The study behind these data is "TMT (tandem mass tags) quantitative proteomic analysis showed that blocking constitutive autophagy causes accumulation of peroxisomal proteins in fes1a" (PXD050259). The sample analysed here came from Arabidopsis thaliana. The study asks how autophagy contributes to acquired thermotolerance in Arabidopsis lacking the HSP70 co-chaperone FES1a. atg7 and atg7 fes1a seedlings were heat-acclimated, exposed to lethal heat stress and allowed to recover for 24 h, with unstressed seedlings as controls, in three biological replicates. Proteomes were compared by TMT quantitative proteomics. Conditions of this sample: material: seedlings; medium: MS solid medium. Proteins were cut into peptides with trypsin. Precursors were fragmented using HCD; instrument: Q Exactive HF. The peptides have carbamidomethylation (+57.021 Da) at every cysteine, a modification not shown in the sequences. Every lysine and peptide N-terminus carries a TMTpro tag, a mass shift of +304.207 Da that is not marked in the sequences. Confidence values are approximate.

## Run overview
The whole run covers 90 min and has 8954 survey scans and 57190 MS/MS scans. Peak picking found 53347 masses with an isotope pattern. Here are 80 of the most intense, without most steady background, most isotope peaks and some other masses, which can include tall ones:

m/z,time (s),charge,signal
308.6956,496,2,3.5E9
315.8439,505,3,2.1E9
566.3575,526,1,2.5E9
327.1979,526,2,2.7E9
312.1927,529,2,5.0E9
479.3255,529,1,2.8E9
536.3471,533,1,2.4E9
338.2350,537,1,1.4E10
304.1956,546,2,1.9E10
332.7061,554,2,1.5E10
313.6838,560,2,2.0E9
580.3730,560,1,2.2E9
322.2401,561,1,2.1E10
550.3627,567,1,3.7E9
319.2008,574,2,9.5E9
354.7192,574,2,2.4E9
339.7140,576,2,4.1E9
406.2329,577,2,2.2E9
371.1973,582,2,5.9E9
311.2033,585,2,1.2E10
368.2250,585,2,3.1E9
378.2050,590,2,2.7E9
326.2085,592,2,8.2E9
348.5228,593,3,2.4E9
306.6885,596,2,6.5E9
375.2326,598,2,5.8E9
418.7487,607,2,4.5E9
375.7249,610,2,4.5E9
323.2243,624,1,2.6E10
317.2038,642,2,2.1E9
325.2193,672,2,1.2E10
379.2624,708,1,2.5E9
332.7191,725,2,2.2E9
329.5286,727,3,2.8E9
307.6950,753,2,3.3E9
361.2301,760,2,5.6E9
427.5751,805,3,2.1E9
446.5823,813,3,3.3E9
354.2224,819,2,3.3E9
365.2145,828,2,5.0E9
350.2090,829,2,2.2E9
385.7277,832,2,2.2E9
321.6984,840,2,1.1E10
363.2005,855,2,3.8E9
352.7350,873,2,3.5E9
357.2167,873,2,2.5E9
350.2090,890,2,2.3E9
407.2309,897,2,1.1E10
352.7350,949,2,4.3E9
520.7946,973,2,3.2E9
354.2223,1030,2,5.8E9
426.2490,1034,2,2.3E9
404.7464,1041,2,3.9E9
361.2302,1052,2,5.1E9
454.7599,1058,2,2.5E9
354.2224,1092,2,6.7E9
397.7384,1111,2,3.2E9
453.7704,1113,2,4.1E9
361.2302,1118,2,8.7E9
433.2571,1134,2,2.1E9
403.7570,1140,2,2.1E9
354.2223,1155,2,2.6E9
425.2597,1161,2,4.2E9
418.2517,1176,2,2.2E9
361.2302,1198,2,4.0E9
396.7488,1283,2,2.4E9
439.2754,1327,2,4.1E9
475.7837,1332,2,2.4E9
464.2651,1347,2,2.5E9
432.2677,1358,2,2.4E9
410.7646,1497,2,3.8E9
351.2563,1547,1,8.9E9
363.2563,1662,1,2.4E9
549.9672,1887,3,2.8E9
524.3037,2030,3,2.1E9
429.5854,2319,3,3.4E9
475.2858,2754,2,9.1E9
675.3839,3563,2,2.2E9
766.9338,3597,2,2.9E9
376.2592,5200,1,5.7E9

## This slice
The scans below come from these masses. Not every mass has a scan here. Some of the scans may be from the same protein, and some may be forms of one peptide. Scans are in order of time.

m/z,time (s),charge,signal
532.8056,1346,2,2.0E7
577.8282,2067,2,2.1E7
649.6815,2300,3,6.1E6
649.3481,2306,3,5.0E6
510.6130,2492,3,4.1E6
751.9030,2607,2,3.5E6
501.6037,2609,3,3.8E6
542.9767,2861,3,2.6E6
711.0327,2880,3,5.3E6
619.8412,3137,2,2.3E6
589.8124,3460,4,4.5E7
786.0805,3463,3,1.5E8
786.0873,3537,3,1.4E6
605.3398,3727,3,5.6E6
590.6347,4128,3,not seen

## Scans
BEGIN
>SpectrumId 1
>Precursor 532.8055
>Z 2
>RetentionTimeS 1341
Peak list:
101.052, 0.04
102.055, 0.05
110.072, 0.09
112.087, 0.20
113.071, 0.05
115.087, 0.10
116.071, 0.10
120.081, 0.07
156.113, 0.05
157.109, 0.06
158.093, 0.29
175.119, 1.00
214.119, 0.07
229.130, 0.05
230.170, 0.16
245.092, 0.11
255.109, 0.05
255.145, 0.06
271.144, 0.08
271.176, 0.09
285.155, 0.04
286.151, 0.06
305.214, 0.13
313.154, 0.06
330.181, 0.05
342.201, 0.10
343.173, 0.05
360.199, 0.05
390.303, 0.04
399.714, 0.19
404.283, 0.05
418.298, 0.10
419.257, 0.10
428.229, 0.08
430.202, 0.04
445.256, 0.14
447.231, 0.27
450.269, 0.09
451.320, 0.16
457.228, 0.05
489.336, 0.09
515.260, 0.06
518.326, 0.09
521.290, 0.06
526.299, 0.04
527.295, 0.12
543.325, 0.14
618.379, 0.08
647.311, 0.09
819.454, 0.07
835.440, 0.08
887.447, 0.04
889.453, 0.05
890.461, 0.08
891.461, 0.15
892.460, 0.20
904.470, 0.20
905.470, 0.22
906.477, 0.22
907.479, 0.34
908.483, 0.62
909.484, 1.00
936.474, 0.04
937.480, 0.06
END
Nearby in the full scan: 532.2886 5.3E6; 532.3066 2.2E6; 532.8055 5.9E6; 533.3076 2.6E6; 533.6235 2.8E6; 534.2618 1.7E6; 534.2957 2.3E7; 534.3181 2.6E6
Annotation: y1 = 175.119; y4 = 360.199; y5 = 447.231; y7 = 647.311; b1 = 418.298; b2 = 489.336; b3 = 618.379; b6 = 819.454; y1-H2O = 157.109; y1-NH3 = 158.093; y2-NH3 = 229.130; y3-NH3 = 286.151; y4-NH3 = 343.173; y5-NH3 = 430.202; a1 = 390.303; Imm-E = 102.055; Imm-R-NH3 = 112.087; whole tag = 305.214
Candidate peptides: {"LAESGGAR": "very strong"}

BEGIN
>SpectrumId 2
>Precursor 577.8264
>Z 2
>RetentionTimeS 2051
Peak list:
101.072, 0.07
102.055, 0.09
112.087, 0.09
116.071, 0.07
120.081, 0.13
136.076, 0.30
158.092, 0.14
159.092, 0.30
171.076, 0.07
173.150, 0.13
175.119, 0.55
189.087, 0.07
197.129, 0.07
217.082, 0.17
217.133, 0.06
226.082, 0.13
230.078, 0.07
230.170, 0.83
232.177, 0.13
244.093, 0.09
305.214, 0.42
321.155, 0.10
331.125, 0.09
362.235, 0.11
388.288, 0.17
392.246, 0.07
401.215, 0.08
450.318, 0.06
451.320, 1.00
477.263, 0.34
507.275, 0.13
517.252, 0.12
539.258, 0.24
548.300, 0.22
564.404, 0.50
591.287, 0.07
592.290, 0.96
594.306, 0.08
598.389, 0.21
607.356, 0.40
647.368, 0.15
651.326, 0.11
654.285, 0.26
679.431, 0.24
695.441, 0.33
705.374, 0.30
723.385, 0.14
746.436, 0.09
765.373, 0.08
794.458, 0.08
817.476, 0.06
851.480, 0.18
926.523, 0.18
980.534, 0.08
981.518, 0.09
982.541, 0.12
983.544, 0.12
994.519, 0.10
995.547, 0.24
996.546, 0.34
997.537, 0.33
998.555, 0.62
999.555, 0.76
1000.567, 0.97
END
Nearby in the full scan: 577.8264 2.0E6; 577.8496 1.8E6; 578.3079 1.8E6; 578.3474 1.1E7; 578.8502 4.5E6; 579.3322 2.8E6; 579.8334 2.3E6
Annotation: y1 = 175.119; y5 = 607.356; b2 = 548.300; b3 = 647.368; b4 = 746.436; b5 = 817.476; b6 = 980.534; y1-NH3 = 158.092; y2-NH3 = 321.155; Imm-Q = 101.072; Imm-R-NH3 = 112.087; Imm-Y = 136.076; whole tag = 305.214
Candidate peptides: {"QDVVAYR": "strong"}

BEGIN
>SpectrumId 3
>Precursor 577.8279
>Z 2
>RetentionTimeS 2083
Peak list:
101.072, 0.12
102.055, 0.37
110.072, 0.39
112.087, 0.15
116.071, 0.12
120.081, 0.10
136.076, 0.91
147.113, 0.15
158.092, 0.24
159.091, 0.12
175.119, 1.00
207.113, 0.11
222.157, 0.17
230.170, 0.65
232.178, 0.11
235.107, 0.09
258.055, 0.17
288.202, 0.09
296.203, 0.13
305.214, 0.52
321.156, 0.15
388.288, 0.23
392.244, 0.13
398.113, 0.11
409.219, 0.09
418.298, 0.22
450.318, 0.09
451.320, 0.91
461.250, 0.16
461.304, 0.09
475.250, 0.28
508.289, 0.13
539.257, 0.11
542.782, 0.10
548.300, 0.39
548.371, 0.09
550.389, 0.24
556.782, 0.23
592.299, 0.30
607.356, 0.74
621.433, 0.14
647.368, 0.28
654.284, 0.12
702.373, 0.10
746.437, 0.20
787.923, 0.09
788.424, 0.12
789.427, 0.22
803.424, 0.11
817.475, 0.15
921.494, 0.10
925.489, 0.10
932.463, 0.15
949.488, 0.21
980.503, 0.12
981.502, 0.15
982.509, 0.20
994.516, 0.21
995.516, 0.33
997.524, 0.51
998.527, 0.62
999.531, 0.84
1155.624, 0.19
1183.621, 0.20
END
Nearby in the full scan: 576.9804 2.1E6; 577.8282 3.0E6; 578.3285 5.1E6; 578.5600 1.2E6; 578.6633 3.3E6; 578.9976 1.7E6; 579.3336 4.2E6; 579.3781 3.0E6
Same precursor as scan 2. Shared peaks include that scan's b2, b3, b4, b5, y1 and y5.
Annotation: y1 = 175.119; y3 = 409.219; y4 = 508.289; y5 = 607.356; b2 = 548.300; b3 = 647.368; b4 = 746.437; b5 = 817.475; y1-NH3 = 158.092; y2-NH3 = 321.156; Imm-Q = 101.072; Imm-R-NH3 = 112.087; Imm-Y = 136.076; whole tag = 305.214
Candidate peptides: {"QDVVAYR": "very strong"}

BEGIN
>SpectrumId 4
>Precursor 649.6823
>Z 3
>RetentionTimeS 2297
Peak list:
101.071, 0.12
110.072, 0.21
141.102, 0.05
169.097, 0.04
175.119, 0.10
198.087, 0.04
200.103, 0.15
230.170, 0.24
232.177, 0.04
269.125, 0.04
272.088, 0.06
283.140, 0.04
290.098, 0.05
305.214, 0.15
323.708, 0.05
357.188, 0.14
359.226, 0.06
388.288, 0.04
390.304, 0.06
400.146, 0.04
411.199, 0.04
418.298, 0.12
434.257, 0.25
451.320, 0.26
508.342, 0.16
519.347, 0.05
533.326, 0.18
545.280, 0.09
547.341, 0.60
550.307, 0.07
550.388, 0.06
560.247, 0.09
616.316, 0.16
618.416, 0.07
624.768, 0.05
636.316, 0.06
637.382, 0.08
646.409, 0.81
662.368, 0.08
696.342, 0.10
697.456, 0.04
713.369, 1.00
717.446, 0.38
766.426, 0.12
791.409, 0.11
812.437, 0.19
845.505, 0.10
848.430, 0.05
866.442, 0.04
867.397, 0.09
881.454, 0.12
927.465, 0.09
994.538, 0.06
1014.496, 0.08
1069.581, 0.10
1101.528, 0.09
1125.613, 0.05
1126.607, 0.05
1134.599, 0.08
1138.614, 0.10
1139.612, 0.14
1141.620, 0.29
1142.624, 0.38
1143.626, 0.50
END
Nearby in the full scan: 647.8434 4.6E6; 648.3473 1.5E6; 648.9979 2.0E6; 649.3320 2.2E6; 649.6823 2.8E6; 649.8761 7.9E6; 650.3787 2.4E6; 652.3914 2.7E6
Annotation: y1 = 175.119; y4 = 545.280; y5 = 616.316; y6 = 713.369; y6^2+ = 357.188; y7 = 812.437; y8 = 927.465; y9 = 1014.496; y10 = 1101.528; b1 = 434.257; b2 = 547.341; b3 = 646.409; b4 = 717.446; b5 = 845.505; b8 = 1134.599; y6-NH3 = 696.342; a2 = 519.347; a3 = 618.416; PA-CO internal = 141.102; PA internal = 169.097; AQ internal = 200.103; SSD-H2O internal = 272.088; PAN internal = 283.140; SSD internal = 290.098; PANQ internal = 411.199; Imm-Q = 101.071; whole tag = 305.214
Candidate peptides: {"ELVAQSSDVPANQQR selected as M+1": "very strong"}

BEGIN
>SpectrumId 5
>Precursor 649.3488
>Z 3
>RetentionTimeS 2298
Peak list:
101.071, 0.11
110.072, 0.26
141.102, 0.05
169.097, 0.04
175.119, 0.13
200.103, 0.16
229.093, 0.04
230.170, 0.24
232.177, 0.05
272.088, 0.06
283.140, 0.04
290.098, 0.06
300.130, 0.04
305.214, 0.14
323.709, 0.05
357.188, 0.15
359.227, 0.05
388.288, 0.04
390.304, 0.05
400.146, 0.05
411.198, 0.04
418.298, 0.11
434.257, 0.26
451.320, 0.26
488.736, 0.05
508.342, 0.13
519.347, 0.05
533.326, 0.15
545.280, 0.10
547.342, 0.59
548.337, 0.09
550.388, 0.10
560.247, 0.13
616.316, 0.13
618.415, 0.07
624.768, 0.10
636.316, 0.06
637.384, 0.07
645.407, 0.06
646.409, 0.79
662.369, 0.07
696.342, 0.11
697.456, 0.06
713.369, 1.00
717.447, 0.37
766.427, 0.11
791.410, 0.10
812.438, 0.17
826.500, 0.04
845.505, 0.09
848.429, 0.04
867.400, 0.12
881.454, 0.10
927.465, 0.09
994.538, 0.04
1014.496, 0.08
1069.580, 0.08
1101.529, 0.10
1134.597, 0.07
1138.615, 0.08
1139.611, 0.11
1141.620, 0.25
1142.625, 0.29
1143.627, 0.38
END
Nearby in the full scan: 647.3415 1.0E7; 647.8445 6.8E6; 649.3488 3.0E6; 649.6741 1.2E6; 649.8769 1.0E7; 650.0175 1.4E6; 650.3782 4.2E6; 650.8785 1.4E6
Annotation: y1 = 175.119; y4 = 545.280; y5 = 616.316; y6 = 713.369; y6^2+ = 357.188; y7 = 812.438; y8 = 927.465; y9 = 1014.496; y10 = 1101.529; b1 = 434.257; b2 = 547.342; b3 = 646.409; b4 = 717.447; b5 = 845.505; b8 = 1134.597; y6-NH3 = 696.342; a2 = 519.347; a3 = 618.415; PA-CO internal = 141.102; PA internal = 169.097; AQ internal = 200.103; SSD-H2O internal = 272.088; PAN internal = 283.140; SSD internal = 290.098; PANQ internal = 411.198; Imm-Q = 101.071; whole tag = 305.214
Candidate peptides: {"ELVAQSSDVPANQQR": "very strong"}

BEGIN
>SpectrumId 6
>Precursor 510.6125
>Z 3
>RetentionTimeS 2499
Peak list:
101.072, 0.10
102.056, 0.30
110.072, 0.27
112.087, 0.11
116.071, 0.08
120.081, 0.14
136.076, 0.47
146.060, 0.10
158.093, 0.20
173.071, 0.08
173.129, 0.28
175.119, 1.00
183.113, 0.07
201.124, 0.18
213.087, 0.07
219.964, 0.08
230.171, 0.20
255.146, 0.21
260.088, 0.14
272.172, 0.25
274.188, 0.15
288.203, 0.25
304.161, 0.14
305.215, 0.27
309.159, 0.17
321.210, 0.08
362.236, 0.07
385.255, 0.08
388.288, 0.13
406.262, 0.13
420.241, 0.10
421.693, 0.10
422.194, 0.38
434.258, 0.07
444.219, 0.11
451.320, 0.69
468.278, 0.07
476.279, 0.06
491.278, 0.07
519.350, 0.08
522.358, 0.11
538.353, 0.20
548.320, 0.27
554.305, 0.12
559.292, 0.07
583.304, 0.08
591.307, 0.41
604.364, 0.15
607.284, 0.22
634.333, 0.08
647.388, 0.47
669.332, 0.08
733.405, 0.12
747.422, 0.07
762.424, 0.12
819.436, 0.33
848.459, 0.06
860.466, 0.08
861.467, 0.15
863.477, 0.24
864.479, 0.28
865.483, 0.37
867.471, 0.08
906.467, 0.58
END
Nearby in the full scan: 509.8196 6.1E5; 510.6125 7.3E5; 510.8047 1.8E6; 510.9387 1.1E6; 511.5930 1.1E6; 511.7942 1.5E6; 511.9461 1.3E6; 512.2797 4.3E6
Annotation: y1 = 175.119; y2 = 304.161; y4 = 554.305; y5 = 669.332; b1 = 406.262; b2 = 519.350; y1-NH3 = 158.093; Imm-E = 102.056; Imm-H = 110.072; Imm-R-NH3 = 112.087; whole tag = 305.215
Candidate peptides: {"TLENVDLHER": "very strong"}

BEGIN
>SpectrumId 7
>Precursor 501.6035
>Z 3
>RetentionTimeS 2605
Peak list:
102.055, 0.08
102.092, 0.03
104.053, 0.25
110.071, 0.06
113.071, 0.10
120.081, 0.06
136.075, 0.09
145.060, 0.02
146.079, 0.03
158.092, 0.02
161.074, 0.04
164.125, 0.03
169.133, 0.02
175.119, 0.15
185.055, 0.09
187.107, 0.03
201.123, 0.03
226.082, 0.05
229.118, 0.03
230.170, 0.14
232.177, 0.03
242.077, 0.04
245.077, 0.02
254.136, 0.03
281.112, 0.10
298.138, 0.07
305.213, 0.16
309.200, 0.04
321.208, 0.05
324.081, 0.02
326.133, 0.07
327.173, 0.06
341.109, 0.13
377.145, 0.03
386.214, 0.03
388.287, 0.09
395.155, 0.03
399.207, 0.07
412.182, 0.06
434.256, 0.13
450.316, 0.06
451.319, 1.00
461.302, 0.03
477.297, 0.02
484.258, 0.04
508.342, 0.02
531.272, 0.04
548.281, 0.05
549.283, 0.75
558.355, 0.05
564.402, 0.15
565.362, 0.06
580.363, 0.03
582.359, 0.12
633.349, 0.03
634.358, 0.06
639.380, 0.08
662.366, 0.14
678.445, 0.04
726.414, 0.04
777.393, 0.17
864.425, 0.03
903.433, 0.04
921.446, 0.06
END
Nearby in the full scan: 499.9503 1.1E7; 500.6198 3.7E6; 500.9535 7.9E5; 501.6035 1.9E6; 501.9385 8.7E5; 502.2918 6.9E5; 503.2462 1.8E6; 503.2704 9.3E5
Annotation: y1 = 451.319; y2 = 582.359; y3 = 639.380; y4 = 726.414; b1 = 434.256; b2 = 549.283; b3 = 662.366; b4 = 777.393; b5 = 864.425; b6 = 921.446; b2-H2O = 531.272; b6-H2O = 903.433; SG internal = 145.060; DI-CO internal = 201.123; DI internal = 229.118; Imm-E = 102.055; Imm-M = 104.053; whole tag = 305.213
Candidate peptides: {"EDIDSGMK": "very strong"}

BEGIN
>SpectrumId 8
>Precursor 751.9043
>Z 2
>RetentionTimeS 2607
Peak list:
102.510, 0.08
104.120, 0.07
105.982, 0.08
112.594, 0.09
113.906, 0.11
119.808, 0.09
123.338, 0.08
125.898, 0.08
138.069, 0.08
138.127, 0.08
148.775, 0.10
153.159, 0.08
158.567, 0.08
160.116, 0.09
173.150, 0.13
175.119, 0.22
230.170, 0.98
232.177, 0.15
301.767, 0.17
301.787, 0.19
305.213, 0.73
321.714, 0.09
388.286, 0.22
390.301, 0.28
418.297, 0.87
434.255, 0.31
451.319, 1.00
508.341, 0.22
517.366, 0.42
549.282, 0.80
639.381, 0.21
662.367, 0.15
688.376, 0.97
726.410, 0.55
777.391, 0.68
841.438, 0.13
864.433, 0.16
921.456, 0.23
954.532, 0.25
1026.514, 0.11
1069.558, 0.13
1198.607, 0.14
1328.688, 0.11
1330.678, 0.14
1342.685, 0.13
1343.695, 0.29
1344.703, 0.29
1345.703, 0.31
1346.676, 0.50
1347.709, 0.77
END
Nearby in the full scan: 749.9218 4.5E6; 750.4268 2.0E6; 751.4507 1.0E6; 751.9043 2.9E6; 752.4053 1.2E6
The same neutral mass as scan 7, in a different charge state and at about the same time. Shared peaks include that scan's b2, b3, b4, b5, b6, y1, y3 and y4.
Annotation: y1 = 451.319; y3 = 639.381; y4 = 726.410; y5 = 841.438; y6 = 954.532; y7 = 1069.558; b1 = 434.255; b2 = 549.282; b3 = 662.367; b4 = 777.391; b5 = 864.433; b6 = 921.456; whole tag = 305.213
Candidate peptides: {"EDIDSGMK": "very strong"}

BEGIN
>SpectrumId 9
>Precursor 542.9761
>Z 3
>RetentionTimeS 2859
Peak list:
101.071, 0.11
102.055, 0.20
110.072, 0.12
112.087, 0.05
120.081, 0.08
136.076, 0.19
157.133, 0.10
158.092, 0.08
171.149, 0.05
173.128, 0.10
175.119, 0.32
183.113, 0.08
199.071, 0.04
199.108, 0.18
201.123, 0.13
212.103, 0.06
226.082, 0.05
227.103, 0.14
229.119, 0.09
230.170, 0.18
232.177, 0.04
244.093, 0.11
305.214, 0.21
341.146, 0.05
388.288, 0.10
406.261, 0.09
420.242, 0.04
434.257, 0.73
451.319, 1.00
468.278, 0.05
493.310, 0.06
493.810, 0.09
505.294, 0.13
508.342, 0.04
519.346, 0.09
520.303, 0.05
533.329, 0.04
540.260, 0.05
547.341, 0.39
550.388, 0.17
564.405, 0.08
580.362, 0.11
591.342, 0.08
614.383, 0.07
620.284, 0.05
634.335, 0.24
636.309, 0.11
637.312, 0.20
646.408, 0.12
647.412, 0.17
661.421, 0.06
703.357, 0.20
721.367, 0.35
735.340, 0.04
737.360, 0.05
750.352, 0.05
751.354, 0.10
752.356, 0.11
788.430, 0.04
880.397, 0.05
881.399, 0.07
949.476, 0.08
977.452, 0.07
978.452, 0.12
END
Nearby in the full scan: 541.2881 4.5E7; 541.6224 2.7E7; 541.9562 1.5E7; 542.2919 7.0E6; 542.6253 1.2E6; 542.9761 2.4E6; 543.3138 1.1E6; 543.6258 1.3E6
Annotation: y1 = 451.319; y2 = 550.388; b1 = 434.257; b2 = 505.294; b3 = 634.335; b4 = 721.367; b6 = 949.476; y3-NH3 = 661.421; b4-H2O = 703.357; a1 = 406.261; Imm-Q = 101.071; Imm-E = 102.055; whole tag = 305.214
Candidate peptides: {"EAESLDQVK": "strong"}

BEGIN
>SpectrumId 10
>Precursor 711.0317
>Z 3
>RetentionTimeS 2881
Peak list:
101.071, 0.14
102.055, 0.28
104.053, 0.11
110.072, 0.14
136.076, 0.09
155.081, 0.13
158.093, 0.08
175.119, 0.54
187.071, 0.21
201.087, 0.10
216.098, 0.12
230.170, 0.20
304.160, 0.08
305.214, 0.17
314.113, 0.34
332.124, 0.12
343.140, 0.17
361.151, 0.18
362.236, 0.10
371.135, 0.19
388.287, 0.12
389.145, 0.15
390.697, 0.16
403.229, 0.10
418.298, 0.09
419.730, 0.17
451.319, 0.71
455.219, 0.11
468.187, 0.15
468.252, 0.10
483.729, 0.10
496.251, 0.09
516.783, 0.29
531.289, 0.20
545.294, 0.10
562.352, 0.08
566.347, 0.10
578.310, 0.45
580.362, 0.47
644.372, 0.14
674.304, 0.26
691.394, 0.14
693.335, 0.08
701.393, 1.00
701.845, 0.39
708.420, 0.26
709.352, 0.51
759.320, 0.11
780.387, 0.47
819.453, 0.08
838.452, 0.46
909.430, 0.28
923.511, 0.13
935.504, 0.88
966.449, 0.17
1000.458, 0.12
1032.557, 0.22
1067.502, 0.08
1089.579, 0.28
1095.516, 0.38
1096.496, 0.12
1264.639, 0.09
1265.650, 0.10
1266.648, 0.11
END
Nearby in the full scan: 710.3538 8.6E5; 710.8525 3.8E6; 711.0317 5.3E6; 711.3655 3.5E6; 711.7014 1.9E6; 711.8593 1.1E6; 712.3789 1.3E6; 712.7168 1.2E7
Annotation: y1 = 451.319; y2 = 580.362; y3 = 708.420; y5 = 923.511; b1 = 362.236; b3 = 578.310; b4 = 709.352; b5 = 780.387; b6 = 909.430; b7 = 966.449; y2-H2O = 562.352; y3-NH3 = 691.394; y4-NH3 = 819.453; MAE internal = 332.124; MAEG internal = 389.145; Imm-Q = 101.071; Imm-E = 102.055; Imm-M = 104.053; whole tag = 305.214
Candidate peptides: {"GTDMAEGELSQQEK": "very strong"}

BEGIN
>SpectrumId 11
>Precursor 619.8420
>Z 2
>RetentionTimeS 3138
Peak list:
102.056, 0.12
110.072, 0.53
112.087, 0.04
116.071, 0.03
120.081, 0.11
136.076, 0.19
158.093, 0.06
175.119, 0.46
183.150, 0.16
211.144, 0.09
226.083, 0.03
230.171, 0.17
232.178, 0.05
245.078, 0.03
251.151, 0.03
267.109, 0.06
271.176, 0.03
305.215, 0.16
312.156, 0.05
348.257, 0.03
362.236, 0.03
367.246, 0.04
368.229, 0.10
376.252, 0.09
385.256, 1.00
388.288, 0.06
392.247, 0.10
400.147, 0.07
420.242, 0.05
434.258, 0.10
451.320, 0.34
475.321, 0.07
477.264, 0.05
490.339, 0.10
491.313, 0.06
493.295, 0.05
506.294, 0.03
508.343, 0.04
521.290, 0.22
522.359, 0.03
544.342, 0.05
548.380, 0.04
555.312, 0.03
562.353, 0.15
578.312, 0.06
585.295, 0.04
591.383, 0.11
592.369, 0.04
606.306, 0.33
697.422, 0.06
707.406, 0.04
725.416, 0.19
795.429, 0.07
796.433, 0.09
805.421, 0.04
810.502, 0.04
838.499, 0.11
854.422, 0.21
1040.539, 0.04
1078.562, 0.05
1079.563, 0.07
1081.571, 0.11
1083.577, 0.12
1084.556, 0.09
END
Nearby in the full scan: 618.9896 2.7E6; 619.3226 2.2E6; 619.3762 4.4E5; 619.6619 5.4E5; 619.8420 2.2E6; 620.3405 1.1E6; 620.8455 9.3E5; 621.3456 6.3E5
Annotation: y1 = 175.119; y3 = 385.256; y7 = 805.421; b1 = 434.258; b5 = 854.422; y1-NH3 = 158.093; y2-NH3 = 271.176; y3-H2O = 367.246; y3-NH3 = 368.229; Imm-E = 102.056; Imm-R-NH3 = 112.087; Imm-F = 120.081; whole tag = 305.215
Candidate peptides: {"ETGFDPIR": "moderate"}

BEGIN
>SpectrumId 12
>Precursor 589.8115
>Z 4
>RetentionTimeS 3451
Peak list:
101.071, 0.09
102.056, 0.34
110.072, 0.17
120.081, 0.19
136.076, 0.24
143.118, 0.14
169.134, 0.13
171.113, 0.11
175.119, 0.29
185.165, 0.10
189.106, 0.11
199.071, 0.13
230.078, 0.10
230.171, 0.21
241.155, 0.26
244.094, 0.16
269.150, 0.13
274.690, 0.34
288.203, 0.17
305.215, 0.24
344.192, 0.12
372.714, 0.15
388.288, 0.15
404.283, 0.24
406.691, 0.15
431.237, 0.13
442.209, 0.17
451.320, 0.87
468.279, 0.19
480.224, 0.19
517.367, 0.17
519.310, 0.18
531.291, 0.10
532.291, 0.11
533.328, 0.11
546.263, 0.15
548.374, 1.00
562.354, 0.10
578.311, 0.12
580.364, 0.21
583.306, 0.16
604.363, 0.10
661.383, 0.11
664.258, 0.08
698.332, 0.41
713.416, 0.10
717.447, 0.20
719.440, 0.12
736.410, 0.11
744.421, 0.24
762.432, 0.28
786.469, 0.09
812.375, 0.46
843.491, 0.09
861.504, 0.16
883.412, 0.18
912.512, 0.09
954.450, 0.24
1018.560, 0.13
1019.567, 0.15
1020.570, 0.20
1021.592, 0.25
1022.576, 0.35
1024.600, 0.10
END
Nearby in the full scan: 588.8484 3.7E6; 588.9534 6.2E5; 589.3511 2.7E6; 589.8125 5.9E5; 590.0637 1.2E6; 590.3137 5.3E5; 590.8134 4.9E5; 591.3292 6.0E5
Annotation: y1 = 451.320; y2 = 548.374; y2^2+ = 274.690; y4 = 719.440; b1 = 468.279; b2 = 583.306; b3 = 698.332; b4 = 812.375; b5 = 883.412; b6 = 954.450; Imm-Q = 101.071; Imm-E = 102.056; Imm-Y = 136.076; whole tag = 305.215
Candidate peptides: {"YDDNAAVVIDQEGNPK": "very strong"}

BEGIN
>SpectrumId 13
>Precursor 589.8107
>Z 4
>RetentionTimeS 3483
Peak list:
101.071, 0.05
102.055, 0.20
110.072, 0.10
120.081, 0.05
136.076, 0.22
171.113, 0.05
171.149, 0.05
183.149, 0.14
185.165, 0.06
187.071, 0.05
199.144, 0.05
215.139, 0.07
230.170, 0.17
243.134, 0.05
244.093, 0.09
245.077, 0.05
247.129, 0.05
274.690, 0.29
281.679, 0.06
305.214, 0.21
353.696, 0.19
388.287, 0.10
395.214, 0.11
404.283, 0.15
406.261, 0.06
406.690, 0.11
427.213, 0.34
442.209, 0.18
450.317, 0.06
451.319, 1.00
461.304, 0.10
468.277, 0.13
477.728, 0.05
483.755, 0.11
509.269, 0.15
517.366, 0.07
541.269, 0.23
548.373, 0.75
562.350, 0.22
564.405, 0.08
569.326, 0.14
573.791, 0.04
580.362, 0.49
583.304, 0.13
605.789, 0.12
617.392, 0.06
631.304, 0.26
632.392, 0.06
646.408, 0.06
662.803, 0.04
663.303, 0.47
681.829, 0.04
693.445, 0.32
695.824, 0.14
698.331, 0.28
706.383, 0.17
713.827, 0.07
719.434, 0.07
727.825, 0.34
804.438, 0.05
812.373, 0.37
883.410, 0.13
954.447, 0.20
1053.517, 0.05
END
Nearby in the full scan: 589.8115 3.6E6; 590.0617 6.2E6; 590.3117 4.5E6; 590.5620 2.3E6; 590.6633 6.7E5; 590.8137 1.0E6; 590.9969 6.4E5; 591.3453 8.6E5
The same precursor as scan 12. The peaks in common include scan 12's b3, b4, b5, b6, y1, y2, y2^2+ and y4.
Annotation: y1 = 451.319; y2 = 548.373; y2^2+ = 274.690; y4 = 719.434; b1 = 468.277; b2 = 583.304; b3 = 698.331; b4 = 812.373; b5 = 883.410; b6 = 954.447; b7 = 1053.517; Imm-Q = 101.071; Imm-E = 102.055; Imm-Y = 136.076; whole tag = 305.214
Candidate peptides: {"YDDNAAVVIDQEGNPK": "very strong"}

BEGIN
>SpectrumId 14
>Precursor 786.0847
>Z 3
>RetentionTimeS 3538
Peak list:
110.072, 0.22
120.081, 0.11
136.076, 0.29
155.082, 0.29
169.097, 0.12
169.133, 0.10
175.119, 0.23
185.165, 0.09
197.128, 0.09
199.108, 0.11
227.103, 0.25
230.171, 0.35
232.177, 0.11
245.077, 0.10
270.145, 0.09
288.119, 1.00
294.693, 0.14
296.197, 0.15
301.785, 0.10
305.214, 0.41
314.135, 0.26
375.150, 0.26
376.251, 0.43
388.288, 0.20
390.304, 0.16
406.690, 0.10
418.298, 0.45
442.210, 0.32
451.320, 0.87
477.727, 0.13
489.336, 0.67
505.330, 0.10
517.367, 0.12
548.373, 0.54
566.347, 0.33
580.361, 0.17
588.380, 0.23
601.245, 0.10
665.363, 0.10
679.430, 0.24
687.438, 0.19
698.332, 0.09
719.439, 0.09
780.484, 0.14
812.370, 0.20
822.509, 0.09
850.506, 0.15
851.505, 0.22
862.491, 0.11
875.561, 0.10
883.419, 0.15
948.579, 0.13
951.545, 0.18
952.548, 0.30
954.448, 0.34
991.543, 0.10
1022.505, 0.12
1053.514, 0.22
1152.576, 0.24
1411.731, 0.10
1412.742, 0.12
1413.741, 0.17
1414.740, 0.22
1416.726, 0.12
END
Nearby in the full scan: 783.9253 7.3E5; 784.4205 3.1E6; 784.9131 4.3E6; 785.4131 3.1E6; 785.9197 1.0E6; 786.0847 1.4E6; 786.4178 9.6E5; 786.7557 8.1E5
The same neutral mass as scan 12, in a different charge state. Recurring here: scan 12's b3, b4, b5, b6, y1, y2 and y4.
Annotation: y1 = 451.320; y2 = 548.373; y4 = 719.439; b3 = 698.332; b4 = 812.370; b5 = 883.419; b6 = 954.448; b7 = 1053.514; b8 = 1152.576; Imm-Y = 136.076; whole tag = 305.214
Candidate peptides: {"YDDNAAVVIDQEGNPK": "very strong"}

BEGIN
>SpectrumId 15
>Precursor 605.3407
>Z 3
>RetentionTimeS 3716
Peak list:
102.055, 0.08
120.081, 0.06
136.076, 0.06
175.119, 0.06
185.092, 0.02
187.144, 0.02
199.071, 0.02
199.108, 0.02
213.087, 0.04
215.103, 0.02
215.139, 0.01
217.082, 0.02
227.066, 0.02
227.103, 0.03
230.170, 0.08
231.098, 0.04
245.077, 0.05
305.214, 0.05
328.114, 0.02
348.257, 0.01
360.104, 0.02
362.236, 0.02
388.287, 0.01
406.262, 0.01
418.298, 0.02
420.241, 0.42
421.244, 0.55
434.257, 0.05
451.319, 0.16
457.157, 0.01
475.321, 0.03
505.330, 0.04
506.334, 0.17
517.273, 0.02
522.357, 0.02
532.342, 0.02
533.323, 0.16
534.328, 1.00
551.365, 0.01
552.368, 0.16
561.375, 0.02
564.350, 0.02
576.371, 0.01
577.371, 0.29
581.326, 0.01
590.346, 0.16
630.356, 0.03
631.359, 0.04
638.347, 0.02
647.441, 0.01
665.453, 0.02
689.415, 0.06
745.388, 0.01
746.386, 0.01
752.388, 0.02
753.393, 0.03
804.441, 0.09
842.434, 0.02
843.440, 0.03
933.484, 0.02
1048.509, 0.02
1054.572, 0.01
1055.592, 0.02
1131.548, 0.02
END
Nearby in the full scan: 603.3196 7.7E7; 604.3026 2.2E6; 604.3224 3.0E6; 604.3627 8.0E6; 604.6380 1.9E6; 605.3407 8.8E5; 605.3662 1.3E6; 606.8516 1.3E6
Annotation: y1 = 451.319; y2 = 552.368; y3 = 665.453; b1 = 362.236; b2 = 475.321; b3 = 590.346; b4 = 689.415; b5 = 804.441; b6 = 933.484; b7 = 1048.509; y3-H2O = 647.441; b8-H2O = 1131.548; Imm-E = 102.055; whole tag = 305.214
Candidate peptides: {"GLDVDEDTLTK": "very strong"}
Likely interfering peptide: EFGNESPDLGLGDR (3+), giving y1 = 175.119; y5 = 517.273; b2 = 581.326; y6 = 630.356; b3 = 638.347; y7 = 745.388; b4 = 752.388; y8 = 842.434

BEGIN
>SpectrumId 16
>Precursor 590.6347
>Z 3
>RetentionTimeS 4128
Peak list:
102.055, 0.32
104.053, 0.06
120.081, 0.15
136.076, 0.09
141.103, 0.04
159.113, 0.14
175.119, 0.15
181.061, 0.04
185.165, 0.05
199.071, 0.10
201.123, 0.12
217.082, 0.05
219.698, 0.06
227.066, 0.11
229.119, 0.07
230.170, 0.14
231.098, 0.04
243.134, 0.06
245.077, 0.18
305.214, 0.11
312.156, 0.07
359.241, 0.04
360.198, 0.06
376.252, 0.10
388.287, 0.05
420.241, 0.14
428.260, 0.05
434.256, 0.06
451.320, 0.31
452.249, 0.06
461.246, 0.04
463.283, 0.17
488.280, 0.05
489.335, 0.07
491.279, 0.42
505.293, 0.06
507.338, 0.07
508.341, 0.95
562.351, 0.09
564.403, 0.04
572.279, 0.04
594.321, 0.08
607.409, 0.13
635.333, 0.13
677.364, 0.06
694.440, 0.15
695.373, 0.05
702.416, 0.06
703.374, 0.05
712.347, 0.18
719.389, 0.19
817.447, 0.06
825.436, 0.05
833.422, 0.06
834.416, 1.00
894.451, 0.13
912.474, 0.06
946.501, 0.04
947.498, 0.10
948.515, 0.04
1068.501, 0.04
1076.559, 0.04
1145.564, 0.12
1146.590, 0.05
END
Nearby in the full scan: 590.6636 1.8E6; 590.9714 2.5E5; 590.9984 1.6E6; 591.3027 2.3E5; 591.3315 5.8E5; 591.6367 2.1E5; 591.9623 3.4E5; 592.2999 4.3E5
Annotation: y1 = 175.119; y3 = 359.241; y4 = 488.280; y6 = 702.416; y7 = 817.447; b1 = 376.252; b2 = 463.283; b3 = 594.321; b4 = 695.373; b4-H2O = 677.364; Imm-E = 102.055; Imm-M = 104.053; whole tag = 305.214
Candidate peptides: {"ASMTEEDLTELAR": "strong"}
Likely interfering peptide: DAVEDLESVGK (3+), giving y1 = 451.320; b2 = 491.279; y2 = 508.341; y3 = 607.409; y4 = 694.440; b4 = 719.389; b5 = 834.416; b6 = 947.498

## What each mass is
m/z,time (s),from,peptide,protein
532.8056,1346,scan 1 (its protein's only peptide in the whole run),LAESGGAR,GGH2 (rests on one peptide)
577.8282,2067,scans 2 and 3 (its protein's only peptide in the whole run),QDVVAYR,At4g24930 (rests on one peptide)
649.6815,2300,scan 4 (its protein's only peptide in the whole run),ELVAQSSDVPANQQR selected as M+1,DSK2B (rests on one peptide)
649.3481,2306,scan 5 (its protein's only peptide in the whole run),ELVAQSSDVPANQQR,DSK2B (rests on one peptide)
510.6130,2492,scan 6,TLENVDLHER,CER16
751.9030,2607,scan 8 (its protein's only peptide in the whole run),EDIDSGMK,3-hydroxyacyl-CoA dehydrogenase family protein (Q9LDF5) (rests on one peptide)
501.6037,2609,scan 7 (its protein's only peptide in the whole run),EDIDSGMK,3-hydroxyacyl-CoA dehydrogenase family protein (Q9LDF5) (rests on one peptide)
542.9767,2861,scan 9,EAESLDQVK,CER16
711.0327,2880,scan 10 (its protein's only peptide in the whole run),GTDMAEGELSQQEK,RGLG4 (rests on one peptide)
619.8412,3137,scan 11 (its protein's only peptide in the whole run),ETGFDPIR (uncertain),"PVA22, if the peptide is right (rests on one peptide)"
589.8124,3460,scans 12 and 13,YDDNAAVVIDQEGNPK,rpl14
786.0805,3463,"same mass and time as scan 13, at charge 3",YDDNAAVVIDQEGNPK,rpl14
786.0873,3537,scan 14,YDDNAAVVIDQEGNPK,rpl14
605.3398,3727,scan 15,GLDVDEDTLTK,PREP2
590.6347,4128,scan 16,ASMTEEDLTELAR,PREP2

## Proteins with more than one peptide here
- Scans 6 and 9: 2 peptides of Protein ECERIFERUM 16 (CER16, F4K8S5). These scans cover residues 175-184 and 231-239 of its 355 residues.
- Scans 15 and 16: 2 peptides of Presequence protease 2, chloroplastic/mitochondrial (PREP2, Q8VY06). These scans cover residues 588-600 and 977-987 of its 1080 residues.